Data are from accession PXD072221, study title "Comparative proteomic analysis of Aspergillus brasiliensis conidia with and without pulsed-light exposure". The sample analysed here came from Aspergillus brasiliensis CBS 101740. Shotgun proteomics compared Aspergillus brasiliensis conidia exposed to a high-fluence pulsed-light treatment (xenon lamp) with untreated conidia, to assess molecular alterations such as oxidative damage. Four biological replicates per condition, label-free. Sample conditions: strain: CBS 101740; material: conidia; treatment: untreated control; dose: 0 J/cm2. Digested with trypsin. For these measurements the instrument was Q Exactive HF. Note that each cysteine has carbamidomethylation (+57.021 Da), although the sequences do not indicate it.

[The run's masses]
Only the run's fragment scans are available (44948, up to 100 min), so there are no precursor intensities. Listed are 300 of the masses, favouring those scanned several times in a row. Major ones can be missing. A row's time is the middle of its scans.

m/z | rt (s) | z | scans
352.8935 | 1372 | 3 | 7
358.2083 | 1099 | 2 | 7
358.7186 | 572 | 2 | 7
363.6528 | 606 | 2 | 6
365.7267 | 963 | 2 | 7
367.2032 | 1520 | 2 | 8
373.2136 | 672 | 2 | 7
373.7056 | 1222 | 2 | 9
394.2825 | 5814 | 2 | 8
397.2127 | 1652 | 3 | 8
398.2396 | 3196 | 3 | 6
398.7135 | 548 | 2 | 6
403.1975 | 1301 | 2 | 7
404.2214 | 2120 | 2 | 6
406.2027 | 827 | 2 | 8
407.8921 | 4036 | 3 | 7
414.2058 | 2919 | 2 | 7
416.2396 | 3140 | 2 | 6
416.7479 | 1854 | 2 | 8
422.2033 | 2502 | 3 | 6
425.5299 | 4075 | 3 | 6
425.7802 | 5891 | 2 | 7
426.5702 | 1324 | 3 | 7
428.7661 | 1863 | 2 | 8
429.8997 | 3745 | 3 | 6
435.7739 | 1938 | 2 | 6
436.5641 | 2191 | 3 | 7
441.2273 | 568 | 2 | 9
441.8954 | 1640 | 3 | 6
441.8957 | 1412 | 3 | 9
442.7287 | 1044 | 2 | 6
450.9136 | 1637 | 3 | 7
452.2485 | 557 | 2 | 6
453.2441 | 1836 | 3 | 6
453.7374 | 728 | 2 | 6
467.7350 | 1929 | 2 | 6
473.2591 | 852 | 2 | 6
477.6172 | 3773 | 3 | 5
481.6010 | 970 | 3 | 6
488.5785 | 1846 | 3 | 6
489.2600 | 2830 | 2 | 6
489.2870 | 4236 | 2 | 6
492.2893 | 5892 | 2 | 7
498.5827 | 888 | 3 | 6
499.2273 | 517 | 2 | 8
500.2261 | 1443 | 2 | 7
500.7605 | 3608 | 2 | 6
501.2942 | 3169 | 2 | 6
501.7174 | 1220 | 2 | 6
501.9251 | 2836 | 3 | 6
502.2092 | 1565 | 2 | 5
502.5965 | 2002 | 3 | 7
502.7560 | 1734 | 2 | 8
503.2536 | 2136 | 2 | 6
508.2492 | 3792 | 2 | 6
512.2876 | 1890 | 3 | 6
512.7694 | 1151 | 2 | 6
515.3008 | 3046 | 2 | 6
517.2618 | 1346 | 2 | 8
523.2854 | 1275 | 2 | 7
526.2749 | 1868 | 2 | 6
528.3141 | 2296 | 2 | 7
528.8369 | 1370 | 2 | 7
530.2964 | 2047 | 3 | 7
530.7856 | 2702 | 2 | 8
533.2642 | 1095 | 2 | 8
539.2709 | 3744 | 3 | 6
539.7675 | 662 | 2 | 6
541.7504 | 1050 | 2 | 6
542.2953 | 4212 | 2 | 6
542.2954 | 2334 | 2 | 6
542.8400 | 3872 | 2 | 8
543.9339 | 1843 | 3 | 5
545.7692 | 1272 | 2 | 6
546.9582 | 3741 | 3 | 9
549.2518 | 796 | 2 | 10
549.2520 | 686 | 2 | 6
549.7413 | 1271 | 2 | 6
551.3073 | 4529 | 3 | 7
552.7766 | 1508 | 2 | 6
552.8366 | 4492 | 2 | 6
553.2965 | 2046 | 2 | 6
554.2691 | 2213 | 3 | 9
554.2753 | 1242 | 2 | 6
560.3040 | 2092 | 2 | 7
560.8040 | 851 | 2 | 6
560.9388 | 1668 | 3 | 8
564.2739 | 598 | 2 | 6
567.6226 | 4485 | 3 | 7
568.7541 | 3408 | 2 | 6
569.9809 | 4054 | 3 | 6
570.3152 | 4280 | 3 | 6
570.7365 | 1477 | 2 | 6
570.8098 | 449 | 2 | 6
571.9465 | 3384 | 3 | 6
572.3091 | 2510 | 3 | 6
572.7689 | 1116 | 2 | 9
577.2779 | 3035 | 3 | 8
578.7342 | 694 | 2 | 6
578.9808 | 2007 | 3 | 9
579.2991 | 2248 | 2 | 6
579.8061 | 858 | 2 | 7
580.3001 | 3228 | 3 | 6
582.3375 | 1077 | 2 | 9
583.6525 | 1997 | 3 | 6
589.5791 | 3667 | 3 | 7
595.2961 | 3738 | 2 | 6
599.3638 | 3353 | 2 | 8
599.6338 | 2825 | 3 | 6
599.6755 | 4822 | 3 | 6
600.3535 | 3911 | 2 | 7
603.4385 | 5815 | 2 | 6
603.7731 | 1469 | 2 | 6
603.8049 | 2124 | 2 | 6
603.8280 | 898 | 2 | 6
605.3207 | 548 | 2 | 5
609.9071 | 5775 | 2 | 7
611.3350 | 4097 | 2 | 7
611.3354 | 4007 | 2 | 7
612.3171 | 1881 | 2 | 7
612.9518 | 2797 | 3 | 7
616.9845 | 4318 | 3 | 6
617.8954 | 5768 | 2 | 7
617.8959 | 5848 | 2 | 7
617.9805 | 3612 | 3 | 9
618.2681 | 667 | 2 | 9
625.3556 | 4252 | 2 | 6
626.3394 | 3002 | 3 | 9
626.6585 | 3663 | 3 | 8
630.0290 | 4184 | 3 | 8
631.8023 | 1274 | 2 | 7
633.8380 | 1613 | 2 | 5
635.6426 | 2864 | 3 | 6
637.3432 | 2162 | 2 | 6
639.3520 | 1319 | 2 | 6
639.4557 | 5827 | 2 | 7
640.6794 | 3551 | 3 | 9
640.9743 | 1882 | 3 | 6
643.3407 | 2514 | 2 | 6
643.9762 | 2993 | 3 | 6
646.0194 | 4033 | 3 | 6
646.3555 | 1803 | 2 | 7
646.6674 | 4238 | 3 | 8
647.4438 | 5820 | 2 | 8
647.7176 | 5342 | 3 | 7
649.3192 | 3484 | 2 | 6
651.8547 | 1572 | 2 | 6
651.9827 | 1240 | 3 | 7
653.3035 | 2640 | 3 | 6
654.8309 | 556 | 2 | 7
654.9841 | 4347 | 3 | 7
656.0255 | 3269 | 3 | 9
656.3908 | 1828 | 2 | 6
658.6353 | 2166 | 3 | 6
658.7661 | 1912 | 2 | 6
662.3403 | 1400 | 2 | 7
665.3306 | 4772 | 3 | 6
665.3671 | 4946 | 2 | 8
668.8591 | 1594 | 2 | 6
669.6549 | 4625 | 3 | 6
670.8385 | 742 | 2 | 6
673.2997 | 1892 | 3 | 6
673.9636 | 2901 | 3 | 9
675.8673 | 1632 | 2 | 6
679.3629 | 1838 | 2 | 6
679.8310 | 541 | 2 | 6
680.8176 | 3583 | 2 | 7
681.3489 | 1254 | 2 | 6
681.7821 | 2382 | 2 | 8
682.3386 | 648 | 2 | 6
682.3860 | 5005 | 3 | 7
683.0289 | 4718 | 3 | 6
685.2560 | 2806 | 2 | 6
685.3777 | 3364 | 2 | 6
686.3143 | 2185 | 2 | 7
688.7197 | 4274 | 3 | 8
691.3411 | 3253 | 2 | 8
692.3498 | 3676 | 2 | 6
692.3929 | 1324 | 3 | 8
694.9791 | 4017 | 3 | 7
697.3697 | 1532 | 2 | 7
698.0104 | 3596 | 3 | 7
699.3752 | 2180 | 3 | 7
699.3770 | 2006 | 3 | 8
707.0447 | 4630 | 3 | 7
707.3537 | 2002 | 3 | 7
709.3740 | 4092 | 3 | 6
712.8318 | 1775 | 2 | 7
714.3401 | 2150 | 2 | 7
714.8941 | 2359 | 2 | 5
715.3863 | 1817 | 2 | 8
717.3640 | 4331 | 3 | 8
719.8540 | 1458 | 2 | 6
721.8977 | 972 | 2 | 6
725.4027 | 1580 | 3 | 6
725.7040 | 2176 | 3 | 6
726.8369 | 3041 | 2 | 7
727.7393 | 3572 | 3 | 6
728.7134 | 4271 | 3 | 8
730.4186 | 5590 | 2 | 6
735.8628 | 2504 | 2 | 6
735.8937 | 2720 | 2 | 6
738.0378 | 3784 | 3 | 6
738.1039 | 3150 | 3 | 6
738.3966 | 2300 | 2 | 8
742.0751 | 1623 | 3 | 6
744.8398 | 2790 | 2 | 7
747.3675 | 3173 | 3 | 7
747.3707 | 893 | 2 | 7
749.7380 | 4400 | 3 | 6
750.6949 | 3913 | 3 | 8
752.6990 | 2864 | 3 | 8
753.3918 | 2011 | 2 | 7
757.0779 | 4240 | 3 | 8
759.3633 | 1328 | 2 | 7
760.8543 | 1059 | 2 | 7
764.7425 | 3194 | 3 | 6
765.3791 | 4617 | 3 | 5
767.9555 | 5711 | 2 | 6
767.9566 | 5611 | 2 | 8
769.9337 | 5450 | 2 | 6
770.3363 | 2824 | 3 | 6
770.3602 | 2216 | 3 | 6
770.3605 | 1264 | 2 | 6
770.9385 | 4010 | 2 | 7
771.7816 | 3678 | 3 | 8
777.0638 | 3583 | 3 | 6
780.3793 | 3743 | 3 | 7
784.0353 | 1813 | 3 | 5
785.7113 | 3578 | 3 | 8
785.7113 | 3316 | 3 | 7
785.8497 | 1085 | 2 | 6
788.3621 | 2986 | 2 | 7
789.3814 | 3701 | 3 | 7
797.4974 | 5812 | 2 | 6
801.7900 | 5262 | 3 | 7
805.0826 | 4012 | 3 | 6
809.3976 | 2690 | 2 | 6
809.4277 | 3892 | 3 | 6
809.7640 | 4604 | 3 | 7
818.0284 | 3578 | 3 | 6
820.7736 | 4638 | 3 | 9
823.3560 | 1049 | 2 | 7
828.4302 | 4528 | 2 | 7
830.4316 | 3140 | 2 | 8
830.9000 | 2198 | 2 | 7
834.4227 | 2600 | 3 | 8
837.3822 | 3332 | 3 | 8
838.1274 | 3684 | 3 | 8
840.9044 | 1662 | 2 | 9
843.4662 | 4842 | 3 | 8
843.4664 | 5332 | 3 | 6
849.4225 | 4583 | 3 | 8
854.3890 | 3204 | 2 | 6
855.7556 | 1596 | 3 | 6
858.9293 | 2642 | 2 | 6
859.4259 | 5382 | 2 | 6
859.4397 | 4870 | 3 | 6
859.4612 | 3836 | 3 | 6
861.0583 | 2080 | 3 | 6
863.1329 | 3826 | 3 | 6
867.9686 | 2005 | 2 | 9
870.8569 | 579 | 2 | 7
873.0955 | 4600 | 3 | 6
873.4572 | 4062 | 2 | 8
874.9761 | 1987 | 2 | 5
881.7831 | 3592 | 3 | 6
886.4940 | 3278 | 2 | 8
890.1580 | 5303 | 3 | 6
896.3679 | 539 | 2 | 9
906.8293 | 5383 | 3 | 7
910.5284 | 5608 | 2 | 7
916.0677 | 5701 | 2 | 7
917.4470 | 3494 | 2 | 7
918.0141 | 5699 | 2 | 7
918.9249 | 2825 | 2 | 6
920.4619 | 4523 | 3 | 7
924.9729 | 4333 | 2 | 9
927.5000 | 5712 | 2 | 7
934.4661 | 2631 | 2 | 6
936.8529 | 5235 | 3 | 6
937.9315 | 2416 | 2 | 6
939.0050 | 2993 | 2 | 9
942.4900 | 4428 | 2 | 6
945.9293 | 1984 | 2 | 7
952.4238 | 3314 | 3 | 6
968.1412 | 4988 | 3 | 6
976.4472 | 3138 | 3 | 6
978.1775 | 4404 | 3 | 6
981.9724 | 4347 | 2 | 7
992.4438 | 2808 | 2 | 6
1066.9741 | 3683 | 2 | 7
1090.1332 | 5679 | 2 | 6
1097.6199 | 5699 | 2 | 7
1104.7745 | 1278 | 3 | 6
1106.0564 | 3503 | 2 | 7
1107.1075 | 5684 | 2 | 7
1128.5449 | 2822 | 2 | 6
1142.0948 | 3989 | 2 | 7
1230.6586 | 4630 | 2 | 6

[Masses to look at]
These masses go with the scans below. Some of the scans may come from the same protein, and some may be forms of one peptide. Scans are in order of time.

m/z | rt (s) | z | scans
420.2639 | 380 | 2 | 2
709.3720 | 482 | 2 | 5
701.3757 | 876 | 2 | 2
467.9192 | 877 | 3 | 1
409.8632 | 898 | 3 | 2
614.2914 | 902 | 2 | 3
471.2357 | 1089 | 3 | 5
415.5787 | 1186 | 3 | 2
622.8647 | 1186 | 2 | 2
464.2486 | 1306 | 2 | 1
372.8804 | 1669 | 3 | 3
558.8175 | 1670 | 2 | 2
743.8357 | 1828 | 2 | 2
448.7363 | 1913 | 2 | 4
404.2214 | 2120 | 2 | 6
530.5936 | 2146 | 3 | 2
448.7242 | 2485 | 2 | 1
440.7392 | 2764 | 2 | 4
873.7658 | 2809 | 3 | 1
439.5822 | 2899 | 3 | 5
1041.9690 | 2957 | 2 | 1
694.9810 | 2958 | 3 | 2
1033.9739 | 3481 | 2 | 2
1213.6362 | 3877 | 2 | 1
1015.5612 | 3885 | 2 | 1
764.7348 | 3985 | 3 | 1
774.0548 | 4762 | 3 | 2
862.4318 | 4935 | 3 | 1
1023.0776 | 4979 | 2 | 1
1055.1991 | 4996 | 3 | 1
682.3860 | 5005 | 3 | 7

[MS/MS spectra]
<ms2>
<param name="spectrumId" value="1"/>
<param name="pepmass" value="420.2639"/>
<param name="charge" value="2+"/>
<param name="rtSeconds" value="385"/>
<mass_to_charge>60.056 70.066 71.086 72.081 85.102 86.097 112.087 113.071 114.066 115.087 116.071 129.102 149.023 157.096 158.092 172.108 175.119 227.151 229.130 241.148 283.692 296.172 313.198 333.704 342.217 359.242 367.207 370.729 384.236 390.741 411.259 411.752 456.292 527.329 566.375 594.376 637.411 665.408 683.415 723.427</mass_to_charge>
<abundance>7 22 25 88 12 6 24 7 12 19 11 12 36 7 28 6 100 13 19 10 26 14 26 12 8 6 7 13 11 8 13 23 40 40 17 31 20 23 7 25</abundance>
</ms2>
Top hit: VGRAPIAR, 99%
Fragment matches: 70.066 -> imm P, 72.081 -> imm V, 86.097 -> imm L/I, 112.087 -> imm R-NH3, 129.102 -> a2, 157.096 -> b2, 158.092 -> y1-NH3, 175.119 -> y1, 229.130 -> y2-NH3, 241.148 -> b5^2, 296.172 -> b3-NH3, 313.198 -> b3, 333.704 -> y6-NH3^2, 342.217 -> y6^2, 359.242 -> y3, 367.207 -> b4-NH3, 370.729 -> y7^2, 384.236 -> b4, 411.259 -> parent-H2O^2, 411.752 -> parent-NH3^2, 456.292 -> y4, 527.329 -> y5, 566.375 -> a6, 594.376 -> b6, 637.411 -> a7, 665.408 -> b7, 723.427 -> y7-NH3

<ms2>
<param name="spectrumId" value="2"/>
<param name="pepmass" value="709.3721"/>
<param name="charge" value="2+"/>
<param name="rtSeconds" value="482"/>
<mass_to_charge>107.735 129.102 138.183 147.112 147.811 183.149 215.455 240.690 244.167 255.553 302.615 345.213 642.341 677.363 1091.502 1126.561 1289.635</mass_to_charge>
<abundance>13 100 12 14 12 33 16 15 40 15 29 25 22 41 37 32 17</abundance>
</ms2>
Top hit: KVVSTM(ox)NPAETPK, 99%
Fragment matches: 129.102 -> y1-H2O, 147.112 -> y1, 244.167 -> y2, 345.213 -> y3, 642.341 -> y6, 1091.502 -> y10, 1289.635 -> y12

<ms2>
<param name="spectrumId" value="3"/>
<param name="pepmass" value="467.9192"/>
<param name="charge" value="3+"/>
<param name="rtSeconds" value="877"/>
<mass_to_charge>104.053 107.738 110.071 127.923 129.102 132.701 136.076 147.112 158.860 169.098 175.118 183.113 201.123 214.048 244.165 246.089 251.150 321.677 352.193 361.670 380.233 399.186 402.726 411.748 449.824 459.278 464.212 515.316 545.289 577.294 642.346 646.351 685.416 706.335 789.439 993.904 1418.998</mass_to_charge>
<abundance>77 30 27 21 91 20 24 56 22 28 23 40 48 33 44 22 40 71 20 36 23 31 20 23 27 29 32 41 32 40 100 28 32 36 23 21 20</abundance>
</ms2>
Relative to scan 2, the neutral mass is about 15.99 Da lighter. The peaks in common include scan 2's y1, y2 and y6.
Top hit: KVVSTMNPAETPK, 99%
Fragment matches: 104.053 -> imm M, 129.102 -> y1-H2O, 147.112 -> y1, 244.165 -> y2, 321.677 -> y6^2, 399.186 -> internal-PAET, 515.316 -> b5, 545.289 -> y5, 642.346 -> y6, 646.351 -> b6

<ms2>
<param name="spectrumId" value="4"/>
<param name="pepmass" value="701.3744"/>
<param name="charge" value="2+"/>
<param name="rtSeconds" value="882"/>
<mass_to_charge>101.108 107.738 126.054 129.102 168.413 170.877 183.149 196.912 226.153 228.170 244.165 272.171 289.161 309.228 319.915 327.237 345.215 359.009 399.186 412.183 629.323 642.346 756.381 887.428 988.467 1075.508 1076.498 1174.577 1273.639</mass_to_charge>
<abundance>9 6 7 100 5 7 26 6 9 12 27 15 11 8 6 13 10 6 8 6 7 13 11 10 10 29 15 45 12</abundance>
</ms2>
Against scan 2, this peptide measures about 16.00 Da lighter. The peaks in common include scan 2's y2, y3 and y6. Moved by the same mass: scan 2's y10 to 1075.508, y12 to 1273.639.
Top hit: KVVSTMNPAETPK, 99%
Fragment matches: 101.108 -> a1, 129.102 -> y1-H2O, 226.153 -> y2-H2O, 228.170 -> b2, 244.165 -> y2, 309.228 -> b3-H2O, 327.237 -> b3, 345.215 -> y3, 399.186 -> internal-PAET, 412.183 -> internal-NPAE, 629.323 -> b6-NH3, 642.346 -> y6, 756.381 -> y7, 887.428 -> y8, 988.467 -> y9, 1075.508 -> y10, 1174.577 -> y11, 1273.639 -> y12

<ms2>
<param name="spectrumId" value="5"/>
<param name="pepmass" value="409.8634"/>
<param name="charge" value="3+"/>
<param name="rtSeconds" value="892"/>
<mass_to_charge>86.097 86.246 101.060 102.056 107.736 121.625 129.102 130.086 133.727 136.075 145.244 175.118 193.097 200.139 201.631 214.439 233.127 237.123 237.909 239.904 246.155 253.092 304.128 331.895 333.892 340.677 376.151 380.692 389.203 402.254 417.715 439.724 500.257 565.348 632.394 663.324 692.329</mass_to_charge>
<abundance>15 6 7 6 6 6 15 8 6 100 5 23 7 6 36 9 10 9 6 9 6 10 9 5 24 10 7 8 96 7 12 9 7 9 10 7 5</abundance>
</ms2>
Top hit: EGYTPYDARR, 99%
Fragment matches: 102.056 -> a1, 136.075 -> imm Y, 175.118 -> y1, 201.631 -> y3^2, 340.677 -> y5^2, 376.151 -> internal-PYD, 380.692 -> y6-NH3^2, 389.203 -> y6^2, 402.254 -> y3, 439.724 -> y7^2, 500.257 -> y4-NH3, 663.324 -> y5-NH3

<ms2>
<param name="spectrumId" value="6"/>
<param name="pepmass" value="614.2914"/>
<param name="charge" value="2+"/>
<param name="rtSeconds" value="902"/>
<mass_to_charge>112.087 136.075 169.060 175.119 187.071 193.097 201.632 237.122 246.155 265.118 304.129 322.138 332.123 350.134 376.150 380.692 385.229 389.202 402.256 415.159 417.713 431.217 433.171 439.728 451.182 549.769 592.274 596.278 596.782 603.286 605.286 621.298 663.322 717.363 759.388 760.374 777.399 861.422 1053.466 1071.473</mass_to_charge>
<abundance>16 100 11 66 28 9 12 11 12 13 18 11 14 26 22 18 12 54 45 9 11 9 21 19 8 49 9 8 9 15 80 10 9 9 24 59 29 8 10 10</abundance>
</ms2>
Same neutral mass as scan 5, in a different charge state and at about the same time. The peaks in common include scan 5's y1, y3, y6^2 and y7^2.
Top hit: EGYTPYDARR, 99%
Fragment matches: 112.087 -> imm R-NH3, 136.075 -> imm Y, 169.060 -> b2-H2O, 175.119 -> y1, 187.071 -> b2, 237.122 -> internal-YT-CO, 265.118 -> internal-YT, 322.138 -> a3, 332.123 -> b3-H2O, 350.134 -> b3, 376.150 -> internal-PYD, 380.692 -> y6-NH3^2, 385.229 -> y3-NH3, 389.202 -> y6^2, 402.256 -> y3, 431.217 -> y7-NH3^2, 433.171 -> b4-H2O, 439.728 -> y7^2, 451.182 -> b4, 549.769 -> y9^2, 603.286 -> internal-PYDAR, 605.286 -> parent-H2O^2, 663.322 -> y5-NH3, 759.388 -> y6-H2O, 760.374 -> y6-NH3, 777.399 -> y6, 861.422 -> y7-NH3, 1053.466 -> b9

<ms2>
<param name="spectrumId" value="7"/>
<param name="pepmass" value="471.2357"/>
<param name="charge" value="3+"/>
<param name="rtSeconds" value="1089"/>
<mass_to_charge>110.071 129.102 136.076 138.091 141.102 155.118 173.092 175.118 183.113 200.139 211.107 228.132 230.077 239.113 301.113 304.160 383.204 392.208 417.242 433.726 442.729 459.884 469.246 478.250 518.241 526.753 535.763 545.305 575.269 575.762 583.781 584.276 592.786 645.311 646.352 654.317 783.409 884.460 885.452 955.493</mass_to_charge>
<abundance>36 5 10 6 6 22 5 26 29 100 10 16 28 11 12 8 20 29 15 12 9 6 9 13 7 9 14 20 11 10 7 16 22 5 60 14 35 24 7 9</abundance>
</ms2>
Top hit: NLNDATHTQLER, 99%
Fragment matches: 110.071 -> imm H, 173.092 -> internal-AT, 175.118 -> y1, 200.139 -> a2, 211.107 -> b2-NH3, 228.132 -> b2, 230.077 -> internal-ND, 239.113 -> internal-TH, 301.113 -> internal-NDA, 304.160 -> y2, 383.204 -> y6-H2O^2, 392.208 -> y6^2, 417.242 -> y3, 433.726 -> y7-H2O^2, 442.729 -> y7^2, 469.246 -> y8-H2O^2, 478.250 -> y8^2, 526.753 -> y9-H2O^2, 535.763 -> y9^2, 545.305 -> y4, 583.781 -> y10-H2O^2, 584.276 -> y10-NH3^2, 592.786 -> y10^2, 646.352 -> y5, 783.409 -> y6, 884.460 -> y7, 955.493 -> y8

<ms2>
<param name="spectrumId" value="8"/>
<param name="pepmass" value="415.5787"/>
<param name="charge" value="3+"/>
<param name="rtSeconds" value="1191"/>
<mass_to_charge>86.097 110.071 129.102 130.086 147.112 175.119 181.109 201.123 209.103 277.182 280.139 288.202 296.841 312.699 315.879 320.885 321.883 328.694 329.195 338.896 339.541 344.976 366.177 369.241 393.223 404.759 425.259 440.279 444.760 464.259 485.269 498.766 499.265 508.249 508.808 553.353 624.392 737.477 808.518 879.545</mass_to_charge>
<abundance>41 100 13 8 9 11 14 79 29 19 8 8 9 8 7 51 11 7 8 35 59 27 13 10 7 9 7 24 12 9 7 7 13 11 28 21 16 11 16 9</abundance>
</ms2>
Top hit: DIHAALAHIRK, 99%
Fragment matches: 86.097 -> imm L/I, 110.071 -> imm H, 129.102 -> y1-H2O, 130.086 -> y1-NH3, 147.112 -> y1, 181.109 -> internal-HA-CO, 201.123 -> a2, 209.103 -> internal-HA, 277.182 -> y4^2, 280.139 -> internal-HAA, 312.699 -> y5^2, 339.541 -> y9^3, 366.177 -> b3, 369.241 -> y6^2, 393.223 -> internal-IHAA, 404.759 -> y7^2, 440.279 -> y8^2, 508.249 -> b5, 508.808 -> y9^2, 553.353 -> y4, 624.392 -> y5, 737.477 -> y6, 808.518 -> y7, 879.545 -> y8

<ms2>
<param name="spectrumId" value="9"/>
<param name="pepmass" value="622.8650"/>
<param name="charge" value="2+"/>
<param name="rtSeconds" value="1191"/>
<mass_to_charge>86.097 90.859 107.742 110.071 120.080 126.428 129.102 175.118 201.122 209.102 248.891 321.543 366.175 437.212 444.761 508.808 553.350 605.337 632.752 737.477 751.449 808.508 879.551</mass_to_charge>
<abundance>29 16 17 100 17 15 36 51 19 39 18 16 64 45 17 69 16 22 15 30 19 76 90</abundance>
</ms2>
Same neutral mass as scan 8, in a different charge state and at about the same time. Shared peaks include scan 8's b3, y4, y6, y7, y8 and y9^2.
Top hit: DIHAALAHIRK, 99%
Fragment matches: 86.097 -> imm L/I, 110.071 -> imm H, 129.102 -> y1-H2O, 201.122 -> a2, 209.102 -> internal-HA, 366.175 -> b3, 437.212 -> b4, 508.808 -> y9^2, 553.350 -> y4, 737.477 -> y6, 808.508 -> y7, 879.551 -> y8

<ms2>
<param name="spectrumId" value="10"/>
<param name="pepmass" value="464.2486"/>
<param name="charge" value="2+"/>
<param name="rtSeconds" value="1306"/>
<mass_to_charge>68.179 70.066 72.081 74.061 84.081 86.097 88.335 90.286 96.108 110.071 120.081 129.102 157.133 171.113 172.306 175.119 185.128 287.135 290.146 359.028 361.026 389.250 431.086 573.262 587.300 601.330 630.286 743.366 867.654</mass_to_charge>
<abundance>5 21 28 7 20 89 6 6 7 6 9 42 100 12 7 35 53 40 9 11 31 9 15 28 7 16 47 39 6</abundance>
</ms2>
Top hit: AILGPGEDR, 99%
Fragment matches: 70.066 -> imm P, 86.097 -> imm L/I, 157.133 -> a2, 171.113 -> internal-LG, 175.119 -> y1, 185.128 -> b2, 287.135 -> y5^2, 290.146 -> y2, 573.262 -> y5, 630.286 -> y6, 743.366 -> y7

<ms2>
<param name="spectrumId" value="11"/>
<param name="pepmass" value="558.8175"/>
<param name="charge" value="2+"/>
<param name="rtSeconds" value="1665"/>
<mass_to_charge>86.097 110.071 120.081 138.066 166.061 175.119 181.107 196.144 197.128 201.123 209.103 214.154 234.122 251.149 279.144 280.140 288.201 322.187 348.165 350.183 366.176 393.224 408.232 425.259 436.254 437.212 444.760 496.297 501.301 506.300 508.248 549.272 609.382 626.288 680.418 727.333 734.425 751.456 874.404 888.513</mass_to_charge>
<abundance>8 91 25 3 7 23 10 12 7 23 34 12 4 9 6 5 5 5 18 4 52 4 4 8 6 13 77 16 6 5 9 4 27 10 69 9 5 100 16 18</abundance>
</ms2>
Compared with scan 8, the neutral mass is about 128.09 Da lighter. Shared peaks include that scan's b3 and b5. Shifted by that mass: scan 8's y4 to 425.259 (y3 here), y5 to 496.297 (y4 here), y6 to 609.382 (y5 here), y7 to 680.418 (y6 here), y8 to 751.456 (y7 here).
Top hit: DIHAALAHIR, 99%
Fragment matches: 86.097 -> imm L/I, 110.071 -> imm H, 175.119 -> y1, 181.107 -> internal-HA-CO, 201.123 -> a2, 209.103 -> internal-HA, 251.149 -> internal-IH, 280.140 -> internal-HAA, 288.201 -> y2, 322.187 -> internal-IHA, 348.165 -> b3-H2O, 366.176 -> b3, 393.224 -> internal-IHAA, 408.232 -> y3-NH3, 425.259 -> y3, 437.212 -> b4, 444.760 -> y8^2, 496.297 -> y4, 501.301 -> y9^2, 508.248 -> b5, 609.382 -> y5, 680.418 -> y6, 734.425 -> y7-NH3, 751.456 -> y7, 888.513 -> y8

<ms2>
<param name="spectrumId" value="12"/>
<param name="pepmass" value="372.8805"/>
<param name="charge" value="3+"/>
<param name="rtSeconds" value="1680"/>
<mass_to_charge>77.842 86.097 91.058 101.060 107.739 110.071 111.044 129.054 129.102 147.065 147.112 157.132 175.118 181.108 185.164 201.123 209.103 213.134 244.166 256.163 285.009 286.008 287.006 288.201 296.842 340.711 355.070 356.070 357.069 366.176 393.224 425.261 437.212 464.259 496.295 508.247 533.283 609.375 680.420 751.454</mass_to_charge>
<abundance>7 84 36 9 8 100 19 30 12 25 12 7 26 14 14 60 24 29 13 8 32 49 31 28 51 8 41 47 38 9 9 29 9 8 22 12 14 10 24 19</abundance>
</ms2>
Same neutral mass as scan 11, at another charge and at about the same time. Shared peaks include that scan's b5, y1, y2, y3, y4, y5, y6 and y7.
Top hit: DIHAALAHIR, 99%
Fragment matches: 86.097 -> imm L/I, 110.071 -> imm H, 175.118 -> y1, 181.108 -> internal-HA-CO, 201.123 -> a2, 209.103 -> internal-HA, 213.134 -> y3^2, 256.163 -> internal-AAL, 288.201 -> y2, 296.842 -> y8^3, 340.711 -> y6^2, 366.176 -> b3, 393.224 -> internal-IHAA, 425.261 -> y3, 437.212 -> b4, 496.295 -> y4, 508.247 -> b5, 609.375 -> y5, 680.420 -> y6, 751.454 -> y7

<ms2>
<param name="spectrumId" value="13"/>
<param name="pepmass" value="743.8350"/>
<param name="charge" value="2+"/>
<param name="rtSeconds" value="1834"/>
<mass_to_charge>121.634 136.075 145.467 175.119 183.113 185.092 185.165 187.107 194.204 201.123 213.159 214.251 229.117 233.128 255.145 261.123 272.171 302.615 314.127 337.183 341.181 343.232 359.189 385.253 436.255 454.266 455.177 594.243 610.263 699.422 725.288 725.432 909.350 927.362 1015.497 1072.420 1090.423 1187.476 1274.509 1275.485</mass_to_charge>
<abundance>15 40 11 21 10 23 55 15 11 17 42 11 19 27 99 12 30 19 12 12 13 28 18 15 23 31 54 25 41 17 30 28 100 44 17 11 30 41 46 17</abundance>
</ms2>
Top hit: LVSPYW(ox)DCTSSR, 90%
Fragment matches: 136.075 -> imm Y, 175.119 -> y1, 185.092 -> internal-SP, 185.165 -> a2, 187.107 -> internal-VS, 213.159 -> b2, 233.128 -> internal-PY-CO, 261.123 -> internal-PY, 455.177 -> y7-H2O^2, 594.243 -> y9^2, 610.263 -> y5, 725.288 -> y6, 909.350 -> y7-H2O, 927.362 -> y7, 1072.420 -> y8-H2O, 1090.423 -> y8, 1187.476 -> y9, 1274.509 -> y10

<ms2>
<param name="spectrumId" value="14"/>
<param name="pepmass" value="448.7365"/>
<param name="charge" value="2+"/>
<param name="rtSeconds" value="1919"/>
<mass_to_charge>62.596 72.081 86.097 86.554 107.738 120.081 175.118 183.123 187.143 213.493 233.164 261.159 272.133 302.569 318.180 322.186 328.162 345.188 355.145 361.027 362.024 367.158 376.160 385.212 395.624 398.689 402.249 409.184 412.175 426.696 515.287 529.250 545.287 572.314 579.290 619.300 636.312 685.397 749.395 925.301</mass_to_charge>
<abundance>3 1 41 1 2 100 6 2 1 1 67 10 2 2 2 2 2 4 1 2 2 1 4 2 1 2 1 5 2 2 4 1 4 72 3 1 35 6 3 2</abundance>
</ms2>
Top hit: FLGGISM(ox)R, 99%
Fragment matches: 86.097 -> imm L/I, 120.081 -> imm F, 175.118 -> y1, 233.164 -> a2, 261.159 -> b2, 318.180 -> b3, 345.188 -> y3-CH4SO, 409.184 -> y3, 572.314 -> y6-CH4SO, 579.290 -> y5, 636.312 -> y6, 685.397 -> y7-CH4SO, 749.395 -> y7

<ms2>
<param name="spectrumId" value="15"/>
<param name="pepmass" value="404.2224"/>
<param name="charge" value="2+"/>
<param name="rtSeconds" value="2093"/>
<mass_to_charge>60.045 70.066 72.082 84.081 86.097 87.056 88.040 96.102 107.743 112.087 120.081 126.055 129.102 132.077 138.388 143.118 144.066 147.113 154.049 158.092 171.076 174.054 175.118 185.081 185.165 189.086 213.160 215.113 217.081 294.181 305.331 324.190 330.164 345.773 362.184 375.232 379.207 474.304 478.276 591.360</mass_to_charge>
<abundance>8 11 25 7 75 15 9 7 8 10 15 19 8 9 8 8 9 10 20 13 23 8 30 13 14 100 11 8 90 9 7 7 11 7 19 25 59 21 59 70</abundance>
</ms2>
Top hit: SELVFGR, 95%
Fragment matches: 60.045 -> a1, 72.082 -> imm V, 86.097 -> imm L/I, 112.087 -> imm R-NH3, 120.081 -> imm F, 158.092 -> y1-NH3, 175.118 -> y1, 185.165 -> internal-LV-CO, 189.086 -> a2, 213.160 -> internal-LV, 215.113 -> y2-NH3, 217.081 -> b2, 330.164 -> b3, 362.184 -> y3-NH3, 379.207 -> y3, 478.276 -> y4, 591.360 -> y5

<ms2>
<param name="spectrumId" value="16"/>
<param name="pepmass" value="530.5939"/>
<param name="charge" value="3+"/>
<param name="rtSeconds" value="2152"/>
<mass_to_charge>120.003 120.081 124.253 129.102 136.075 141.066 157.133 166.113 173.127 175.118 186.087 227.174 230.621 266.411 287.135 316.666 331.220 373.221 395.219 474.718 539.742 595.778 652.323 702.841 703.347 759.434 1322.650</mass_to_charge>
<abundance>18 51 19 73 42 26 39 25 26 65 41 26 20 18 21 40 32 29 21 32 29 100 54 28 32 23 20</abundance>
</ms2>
Top hit: ANTLIESGGDWDRR, 99%
Fragment matches: 166.113 -> y2^2, 175.118 -> y1, 186.087 -> b2, 227.174 -> internal-LI, 287.135 -> b3, 316.666 -> y4^2, 331.220 -> y2, 474.718 -> y8^2, 595.778 -> y10^2, 652.323 -> y11^2, 702.841 -> y12^2, 703.347 -> y12^2+i

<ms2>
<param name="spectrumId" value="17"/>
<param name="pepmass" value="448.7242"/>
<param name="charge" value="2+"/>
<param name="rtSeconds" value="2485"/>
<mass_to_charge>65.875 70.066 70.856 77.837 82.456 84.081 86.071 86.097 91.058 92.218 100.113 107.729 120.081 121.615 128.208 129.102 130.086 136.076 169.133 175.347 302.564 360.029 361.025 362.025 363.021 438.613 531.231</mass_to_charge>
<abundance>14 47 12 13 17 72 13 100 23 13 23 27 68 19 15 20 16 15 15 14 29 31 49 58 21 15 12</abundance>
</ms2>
Top hit: not identified

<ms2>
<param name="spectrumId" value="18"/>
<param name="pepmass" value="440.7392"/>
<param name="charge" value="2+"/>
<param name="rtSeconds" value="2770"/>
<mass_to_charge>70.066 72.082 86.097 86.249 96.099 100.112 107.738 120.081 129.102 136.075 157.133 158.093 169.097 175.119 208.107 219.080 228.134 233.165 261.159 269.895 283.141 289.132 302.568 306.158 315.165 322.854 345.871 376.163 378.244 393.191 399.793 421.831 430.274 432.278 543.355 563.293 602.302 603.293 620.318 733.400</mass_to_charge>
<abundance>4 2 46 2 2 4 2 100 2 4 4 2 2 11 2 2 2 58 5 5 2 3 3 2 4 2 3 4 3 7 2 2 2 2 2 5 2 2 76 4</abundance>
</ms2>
Compared with scan 14, this peptide measures about 15.99 Da lighter. Recurring here: scan 14's b2 and y1. Moved by the same mass: scan 14's y3 to 393.191, y5 to 563.293, y6 to 620.318, y7 to 733.400.
Top hit: FLGGISMR, 99%
Fragment matches: 86.097 -> imm L/I, 120.081 -> imm F, 158.093 -> y1-NH3, 175.119 -> y1, 219.080 -> internal-SM, 228.134 -> internal-LGG, 233.165 -> a2, 261.159 -> b2, 289.132 -> y2-NH3, 306.158 -> y2, 315.165 -> internal-GGIS, 376.163 -> y3-NH3, 393.191 -> y3, 563.293 -> y5, 602.302 -> y6-H2O, 603.293 -> y6-NH3, 620.318 -> y6, 733.400 -> y7

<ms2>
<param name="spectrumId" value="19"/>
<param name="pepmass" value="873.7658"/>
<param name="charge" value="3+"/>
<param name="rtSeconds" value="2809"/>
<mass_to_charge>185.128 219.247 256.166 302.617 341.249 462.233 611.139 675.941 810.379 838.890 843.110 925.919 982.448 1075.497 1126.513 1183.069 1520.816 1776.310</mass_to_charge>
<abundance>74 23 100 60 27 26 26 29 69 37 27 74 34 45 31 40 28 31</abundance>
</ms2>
Top hit: LAALTGEISSGPGAQDEEMKDATVTK, 90%
Fragment matches: 185.128 -> b2, 256.166 -> b3, 810.379 -> y15^2, 838.890 -> y16^2, 925.919 -> y18^2, 982.448 -> y19^2, 1075.497 -> y21^2

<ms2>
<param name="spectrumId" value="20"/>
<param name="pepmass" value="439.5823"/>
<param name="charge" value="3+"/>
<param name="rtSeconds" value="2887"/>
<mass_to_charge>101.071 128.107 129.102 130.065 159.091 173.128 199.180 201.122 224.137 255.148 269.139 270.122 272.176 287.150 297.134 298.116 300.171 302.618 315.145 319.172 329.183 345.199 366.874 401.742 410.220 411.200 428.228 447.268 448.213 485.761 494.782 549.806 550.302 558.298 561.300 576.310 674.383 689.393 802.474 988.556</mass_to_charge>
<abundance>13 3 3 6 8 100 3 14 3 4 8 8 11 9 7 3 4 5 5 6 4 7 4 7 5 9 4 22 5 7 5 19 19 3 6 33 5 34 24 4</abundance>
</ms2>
Top hit: SLQWLLESGRK, 99%
Fragment matches: 101.071 -> imm Q, 129.102 -> y1-H2O, 159.091 -> imm W, 173.128 -> a2, 201.122 -> b2, 224.137 -> y4^2, 272.176 -> internal-WL-CO, 287.150 -> internal-QW-CO, 300.171 -> internal-WL, 315.145 -> internal-QW, 329.183 -> b3, 345.199 -> y6^2, 401.742 -> y7^2, 428.228 -> internal-LQW, 447.268 -> y4, 494.782 -> y8^2, 549.806 -> y9-H2O^2, 550.302 -> y9-NH3^2, 558.298 -> y5-H2O, 576.310 -> y5, 689.393 -> y6, 802.474 -> y7, 988.556 -> y8

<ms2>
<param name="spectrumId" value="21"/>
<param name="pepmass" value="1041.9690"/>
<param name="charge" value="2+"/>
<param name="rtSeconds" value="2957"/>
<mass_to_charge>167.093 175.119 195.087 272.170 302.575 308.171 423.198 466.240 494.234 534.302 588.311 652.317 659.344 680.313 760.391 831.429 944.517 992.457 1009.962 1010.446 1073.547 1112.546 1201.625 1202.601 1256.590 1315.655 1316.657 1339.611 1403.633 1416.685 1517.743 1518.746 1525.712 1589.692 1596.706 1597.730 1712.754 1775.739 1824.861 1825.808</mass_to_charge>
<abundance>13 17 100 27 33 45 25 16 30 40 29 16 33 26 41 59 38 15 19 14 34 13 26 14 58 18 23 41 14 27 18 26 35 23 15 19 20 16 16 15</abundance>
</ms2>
Top hit: GHLDAWM(ox)GSTAYQDVYPR, 99%
Fragment matches: 167.093 -> a2, 175.119 -> y1, 195.087 -> b2, 272.170 -> y2, 308.171 -> b3, 423.198 -> b4, 466.240 -> a5, 494.234 -> b5, 534.302 -> y4, 652.317 -> a6, 680.313 -> b6, 1009.962 -> parent-CH4SO^2, 1112.546 -> y9, 1256.590 -> y11, 1403.633 -> y12, 1525.712 -> y13-CH4SO, 1589.692 -> y13, 1824.861 -> y16-CH4SO
Likely co-fragmented peptide: LAYGCTTNQEIATAGNELR, charge 2, m/z 1041.50; its peaks: 588.311 -> y5, 659.344 -> y6, 760.391 -> y7, 831.429 -> y8, 944.517 -> y9, 1315.655 -> y12, 1517.743 -> y14

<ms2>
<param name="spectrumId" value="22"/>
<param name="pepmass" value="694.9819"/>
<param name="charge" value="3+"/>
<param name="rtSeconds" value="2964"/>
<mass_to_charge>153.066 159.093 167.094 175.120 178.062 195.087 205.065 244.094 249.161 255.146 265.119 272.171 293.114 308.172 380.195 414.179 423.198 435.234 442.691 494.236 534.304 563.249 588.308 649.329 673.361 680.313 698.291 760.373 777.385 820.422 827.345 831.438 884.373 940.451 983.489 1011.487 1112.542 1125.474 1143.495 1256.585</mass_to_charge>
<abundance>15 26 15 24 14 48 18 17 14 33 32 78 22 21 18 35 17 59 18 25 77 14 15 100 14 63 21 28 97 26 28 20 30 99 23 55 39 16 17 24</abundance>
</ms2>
The same neutral mass as scan 21, in a different charge state and at about the same time. Recurring here: that scan's b4, b5, b6, y1, y2, y4, y9 and y11.
Top hit: GHLDAWM(ox)GSTAYQDVYPR, 99%
Fragment matches: 159.093 -> imm W, 167.094 -> a2, 175.120 -> y1, 195.087 -> b2, 205.065 -> internal-M(ox)G, 244.094 -> internal-QD, 255.146 -> y2-NH3, 272.171 -> y2, 308.172 -> b3, 380.195 -> y6-H2O^2, 414.179 -> b7^2, 423.198 -> b4, 435.234 -> y3, 442.691 -> b8^2, 494.236 -> b5, 534.304 -> y4, 563.249 -> b11-H2O^2, 649.329 -> y5, 680.313 -> b6, 777.385 -> y6, 827.345 -> b7, 884.373 -> b8, 940.451 -> y7, 1011.487 -> y8, 1112.542 -> y9, 1125.474 -> b11-H2O, 1143.495 -> b11, 1256.585 -> y11

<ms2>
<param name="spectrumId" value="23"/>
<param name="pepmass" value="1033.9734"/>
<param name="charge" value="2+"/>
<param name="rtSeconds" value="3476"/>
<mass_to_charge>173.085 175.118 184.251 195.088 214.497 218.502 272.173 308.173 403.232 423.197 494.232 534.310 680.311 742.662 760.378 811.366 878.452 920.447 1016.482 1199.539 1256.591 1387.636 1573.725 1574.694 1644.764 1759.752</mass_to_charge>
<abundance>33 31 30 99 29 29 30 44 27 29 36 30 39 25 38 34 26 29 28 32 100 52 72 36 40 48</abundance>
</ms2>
Compared with scan 21, the neutral mass is about 15.99 Da lighter. The peaks in common include scan 21's b3, b4, b5, b6, y1, y2, y4 and y11. Moved by the same mass: scan 21's y12 to 1387.636, y13 to 1573.725.
Top hit: GHLDAWMGSTAYQDVYPR, 99%
Fragment matches: 175.118 -> y1, 195.088 -> b2, 272.173 -> y2, 308.173 -> b3, 423.197 -> b4, 494.232 -> b5, 534.310 -> y4, 680.311 -> b6, 811.366 -> b7, 1256.591 -> y11, 1387.636 -> y12, 1573.725 -> y13, 1644.764 -> y14, 1759.752 -> y15

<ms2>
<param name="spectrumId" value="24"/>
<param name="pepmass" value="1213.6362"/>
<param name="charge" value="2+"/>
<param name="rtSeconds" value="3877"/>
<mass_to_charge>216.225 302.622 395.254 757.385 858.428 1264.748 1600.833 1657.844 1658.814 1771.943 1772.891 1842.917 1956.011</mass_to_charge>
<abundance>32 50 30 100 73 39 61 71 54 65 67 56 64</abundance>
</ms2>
Top hit: KENVLANGPAFTNLVTPENLER, 90%
Fragment matches: 757.385 -> y6, 858.428 -> y7, 1600.833 -> y14, 1657.844 -> y15, 1842.917 -> y17, 1956.011 -> y18

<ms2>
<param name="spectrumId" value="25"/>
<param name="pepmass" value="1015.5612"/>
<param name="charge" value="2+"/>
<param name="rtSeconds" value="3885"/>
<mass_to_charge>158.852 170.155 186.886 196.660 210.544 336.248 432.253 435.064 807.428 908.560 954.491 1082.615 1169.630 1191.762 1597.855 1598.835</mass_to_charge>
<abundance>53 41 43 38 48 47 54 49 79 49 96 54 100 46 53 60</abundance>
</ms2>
Top hit: FGKVDSLLSKFPTSLYAR picked at isotope +1, 90%
Fragment matches: 432.253 -> b4, 807.428 -> y7, 954.491 -> y8, 1082.615 -> y9, 1169.630 -> y10, 1597.855 -> y14

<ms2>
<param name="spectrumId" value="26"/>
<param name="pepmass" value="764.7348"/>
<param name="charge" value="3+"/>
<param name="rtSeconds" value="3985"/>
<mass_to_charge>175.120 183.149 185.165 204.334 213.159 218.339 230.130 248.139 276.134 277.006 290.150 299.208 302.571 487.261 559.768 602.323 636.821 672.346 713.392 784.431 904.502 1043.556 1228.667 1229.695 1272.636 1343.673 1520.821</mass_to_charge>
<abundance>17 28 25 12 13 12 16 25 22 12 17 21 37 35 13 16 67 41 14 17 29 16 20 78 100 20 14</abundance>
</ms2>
Top hit: QFVATLAAFAPDEESKAEIVR, 60%
Fragment matches: 175.120 -> y1, 185.165 -> internal-IV-CO, 213.159 -> internal-IV, 248.139 -> a2, 276.134 -> b2, 290.150 -> internal-AAF, 636.821 -> y11^2, 672.346 -> y12^2, 713.392 -> b7-H2O, 784.431 -> b8-H2O, 1272.636 -> y11, 1343.673 -> y12

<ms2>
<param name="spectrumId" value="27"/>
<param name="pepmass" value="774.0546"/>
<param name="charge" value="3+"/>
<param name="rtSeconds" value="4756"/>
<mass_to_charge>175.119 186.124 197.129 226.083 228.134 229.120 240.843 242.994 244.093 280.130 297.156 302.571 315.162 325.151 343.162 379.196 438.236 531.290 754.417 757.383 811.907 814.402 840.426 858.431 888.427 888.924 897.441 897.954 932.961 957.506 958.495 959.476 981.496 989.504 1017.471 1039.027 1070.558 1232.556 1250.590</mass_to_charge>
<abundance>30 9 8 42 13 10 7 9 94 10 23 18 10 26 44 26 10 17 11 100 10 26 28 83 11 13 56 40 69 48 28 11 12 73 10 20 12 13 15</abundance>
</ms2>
Top hit: unknown

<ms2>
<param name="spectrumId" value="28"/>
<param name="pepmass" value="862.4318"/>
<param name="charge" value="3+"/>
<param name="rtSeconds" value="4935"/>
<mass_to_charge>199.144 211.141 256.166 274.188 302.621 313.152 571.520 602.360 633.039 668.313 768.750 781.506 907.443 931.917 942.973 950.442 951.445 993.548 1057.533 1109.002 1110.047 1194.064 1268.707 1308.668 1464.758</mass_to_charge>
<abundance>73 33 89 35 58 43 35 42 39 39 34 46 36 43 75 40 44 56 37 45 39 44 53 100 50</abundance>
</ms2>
Top hit: VVGLNSMASDFGVTVDYLDRDLAK, 90%
Fragment matches: 199.144 -> b2, 256.166 -> b3, 602.360 -> y5, 907.443 -> y16^2, 942.973 -> y17^2, 993.548 -> y8, 1194.064 -> y22^2, 1308.668 -> y11, 1464.758 -> y13

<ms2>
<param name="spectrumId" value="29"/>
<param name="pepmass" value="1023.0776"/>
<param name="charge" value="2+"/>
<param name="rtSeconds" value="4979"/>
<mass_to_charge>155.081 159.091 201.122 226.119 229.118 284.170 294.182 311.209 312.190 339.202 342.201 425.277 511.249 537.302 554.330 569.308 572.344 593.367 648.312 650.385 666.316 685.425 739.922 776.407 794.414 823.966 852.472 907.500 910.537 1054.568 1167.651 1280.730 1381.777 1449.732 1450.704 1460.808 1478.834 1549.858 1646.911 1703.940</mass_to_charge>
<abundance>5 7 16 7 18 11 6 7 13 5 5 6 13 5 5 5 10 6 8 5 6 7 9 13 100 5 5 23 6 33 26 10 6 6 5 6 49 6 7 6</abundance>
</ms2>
Top hit: DILGPAPTLLFIPGAAVDHK, 99%
Fragment matches: 155.081 -> internal-GP, 201.122 -> a2, 226.119 -> internal-GPA, 229.118 -> b2, 284.170 -> y2, 294.182 -> internal-PTL-H2O, 312.190 -> internal-PTL, 339.202 -> internal-LGPA, 342.201 -> b3, 425.277 -> internal-PTLL, 511.249 -> internal-PGAAVD, 569.308 -> y5, 572.344 -> internal-PTLLF, 593.367 -> internal-PAPTLL, 685.425 -> internal-PTLLFI, 739.922 -> y14^2, 776.407 -> y8-H2O, 794.414 -> y8, 823.966 -> y16^2, 852.472 -> y17^2, 907.500 -> y9, 1054.568 -> y10, 1167.651 -> y11, 1280.730 -> y12, 1381.777 -> y13, 1460.808 -> y14-H2O, 1478.834 -> y14, 1549.858 -> y15, 1646.911 -> y16, 1703.940 -> y17

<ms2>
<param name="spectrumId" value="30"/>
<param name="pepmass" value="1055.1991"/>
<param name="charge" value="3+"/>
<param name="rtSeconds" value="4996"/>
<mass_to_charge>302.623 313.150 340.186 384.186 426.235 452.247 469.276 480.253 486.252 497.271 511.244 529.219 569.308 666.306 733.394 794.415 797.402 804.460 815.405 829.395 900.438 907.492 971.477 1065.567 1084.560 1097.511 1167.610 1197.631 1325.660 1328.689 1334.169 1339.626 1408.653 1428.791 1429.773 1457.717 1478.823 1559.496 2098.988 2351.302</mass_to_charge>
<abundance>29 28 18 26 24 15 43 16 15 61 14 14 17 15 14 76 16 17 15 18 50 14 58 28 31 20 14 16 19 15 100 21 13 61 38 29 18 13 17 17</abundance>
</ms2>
Top hit: APSQLPPIFNPTSQDIEMLLAAQCHLGSK, 90%
Fragment matches: 313.150 -> internal-PSQ, 384.186 -> b4, 426.235 -> internal-PSQL, 469.276 -> a5, 480.253 -> b5-NH3, 497.271 -> b5, 569.308 -> internal-PPIFN, 804.460 -> b8, 829.395 -> y7, 900.438 -> y8, 971.477 -> y9, 1065.567 -> b10, 1084.560 -> y10, 1197.631 -> y11, 1325.660 -> y24-NH3^2, 1328.689 -> y12, 1334.169 -> y24^2, 1457.717 -> y13, 2098.988 -> y19

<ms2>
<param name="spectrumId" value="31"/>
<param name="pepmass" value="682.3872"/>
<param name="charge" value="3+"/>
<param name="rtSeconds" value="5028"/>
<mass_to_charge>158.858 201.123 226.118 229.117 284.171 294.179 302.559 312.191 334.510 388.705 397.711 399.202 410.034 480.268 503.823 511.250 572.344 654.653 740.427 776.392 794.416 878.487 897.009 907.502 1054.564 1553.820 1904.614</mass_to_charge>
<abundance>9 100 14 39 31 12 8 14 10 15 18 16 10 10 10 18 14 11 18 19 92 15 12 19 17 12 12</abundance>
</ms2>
The same neutral mass as scan 29, at another charge. Shared peaks include scan 29's b2, y2, y8, y9 and y10.
Top hit: DILGPAPTLLFIPGAAVDHK, 90%
Fragment matches: 201.123 -> a2, 226.118 -> internal-GPA, 229.117 -> b2, 284.171 -> y2, 294.179 -> internal-PTL-H2O, 312.191 -> internal-PTL, 388.705 -> y8-H2O^2, 397.711 -> y8^2, 399.202 -> y3, 511.250 -> internal-PGAAVD, 572.344 -> internal-PTLLF, 794.416 -> y8, 878.487 -> b9, 907.502 -> y9, 1054.564 -> y10

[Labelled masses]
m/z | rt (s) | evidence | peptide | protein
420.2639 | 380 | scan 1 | VGRAPIAR | Cholesterol oxidase (A0A1L9URA2)
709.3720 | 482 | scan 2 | KVVSTM(ox)NPAETPK | Cholesterol oxidase (A0A1L9URA2)
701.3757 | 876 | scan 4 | KVVSTMNPAETPK | Cholesterol oxidase (A0A1L9URA2)
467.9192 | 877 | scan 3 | KVVSTMNPAETPK | Cholesterol oxidase (A0A1L9URA2)
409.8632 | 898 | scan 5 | EGYTPYDARR | Cholesterol oxidase (A0A1L9URA2)
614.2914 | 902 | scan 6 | EGYTPYDARR | Cholesterol oxidase (A0A1L9URA2)
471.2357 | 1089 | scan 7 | NLNDATHTQLER | Cholesterol oxidase (A0A1L9URA2)
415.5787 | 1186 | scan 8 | DIHAALAHIRK | Cholesterol oxidase (A0A1L9URA2)
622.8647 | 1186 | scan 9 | DIHAALAHIRK | Cholesterol oxidase (A0A1L9URA2)
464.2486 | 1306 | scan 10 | AILGPGEDR | PCI domain-containing protein (A0A1L9V1I8)
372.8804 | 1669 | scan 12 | DIHAALAHIR | Cholesterol oxidase (A0A1L9URA2)
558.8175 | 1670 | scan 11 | DIHAALAHIR | Cholesterol oxidase (A0A1L9URA2)
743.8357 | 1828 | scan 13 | LVSPYW(ox)DCTSSR | Cholesterol oxidase (A0A1L9URA2)
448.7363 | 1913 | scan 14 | FLGGISM(ox)R | Cholesterol oxidase (A0A1L9URA2)
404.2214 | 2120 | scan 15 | SELVFGR | Cholesterol oxidase (A0A1L9URA2)
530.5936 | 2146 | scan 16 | ANTLIESGGDWDRR | PCI domain-containing protein (A0A1L9V1I8)
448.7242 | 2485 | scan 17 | not assigned | -
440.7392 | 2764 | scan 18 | FLGGISMR | Cholesterol oxidase (A0A1L9URA2)
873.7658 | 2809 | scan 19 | LAALTGEISSGPGAQDEEMKDATVTK | PCI domain-containing protein (A0A1L9V1I8)
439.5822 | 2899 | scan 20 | SLQWLLESGRK | Cholesterol oxidase (A0A1L9URA2)
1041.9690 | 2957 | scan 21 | GHLDAWM(ox)GSTAYQDVYPR | Cholesterol oxidase (A0A1L9URA2)
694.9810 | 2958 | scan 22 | GHLDAWM(ox)GSTAYQDVYPR | Cholesterol oxidase (A0A1L9URA2)
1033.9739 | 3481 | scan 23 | GHLDAWMGSTAYQDVYPR | Cholesterol oxidase (A0A1L9URA2)
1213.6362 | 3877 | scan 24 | KENVLANGPAFTNLVTPENLER | Cholesterol oxidase (A0A1L9URA2)
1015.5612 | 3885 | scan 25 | FGKVDSLLSKFPTSLYAR picked at isotope +1 | Cholesterol oxidase (A0A1L9URA2)
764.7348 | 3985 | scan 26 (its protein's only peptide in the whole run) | QFVATLAAFAPDEESKAEIVR (uncertain) | cprA, if the peptide is right (rests on one peptide)
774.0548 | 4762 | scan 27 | not assigned | -
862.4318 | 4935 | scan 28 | VVGLNSMASDFGVTVDYLDRDLAK | PCI domain-containing protein (A0A1L9V1I8)
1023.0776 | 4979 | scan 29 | DILGPAPTLLFIPGAAVDHK | Cholesterol oxidase (A0A1L9URA2)
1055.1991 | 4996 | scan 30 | APSQLPPIFNPTSQDIEMLLAAQCHLGSK | RPS0
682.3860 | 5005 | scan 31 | DILGPAPTLLFIPGAAVDHK | Cholesterol oxidase (A0A1L9URA2)

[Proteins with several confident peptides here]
- Scans 1, 2, 3, 4, 5, 6, 7, 8, 9, 11, 12, 13, 14, 15, 18, 20, 21, 22, 23, 24, 25, 29 and 31: 14 peptides of Cholesterol oxidase (ASPBRDRAFT_204420, A0A1L9URA2). These scans cover residues 962-981, 1010-1050, 1091-1120, 1153-1159, 1165-1216 and 1263-1280 of its 1305 residues.
- Scans 10, 16, 19 and 28: 4 peptides of PCI domain-containing protein (ASPBRDRAFT_190948, A0A1L9V1I8). These scans cover residues 196-209, 280-314 and 406-429 of its 488 residues.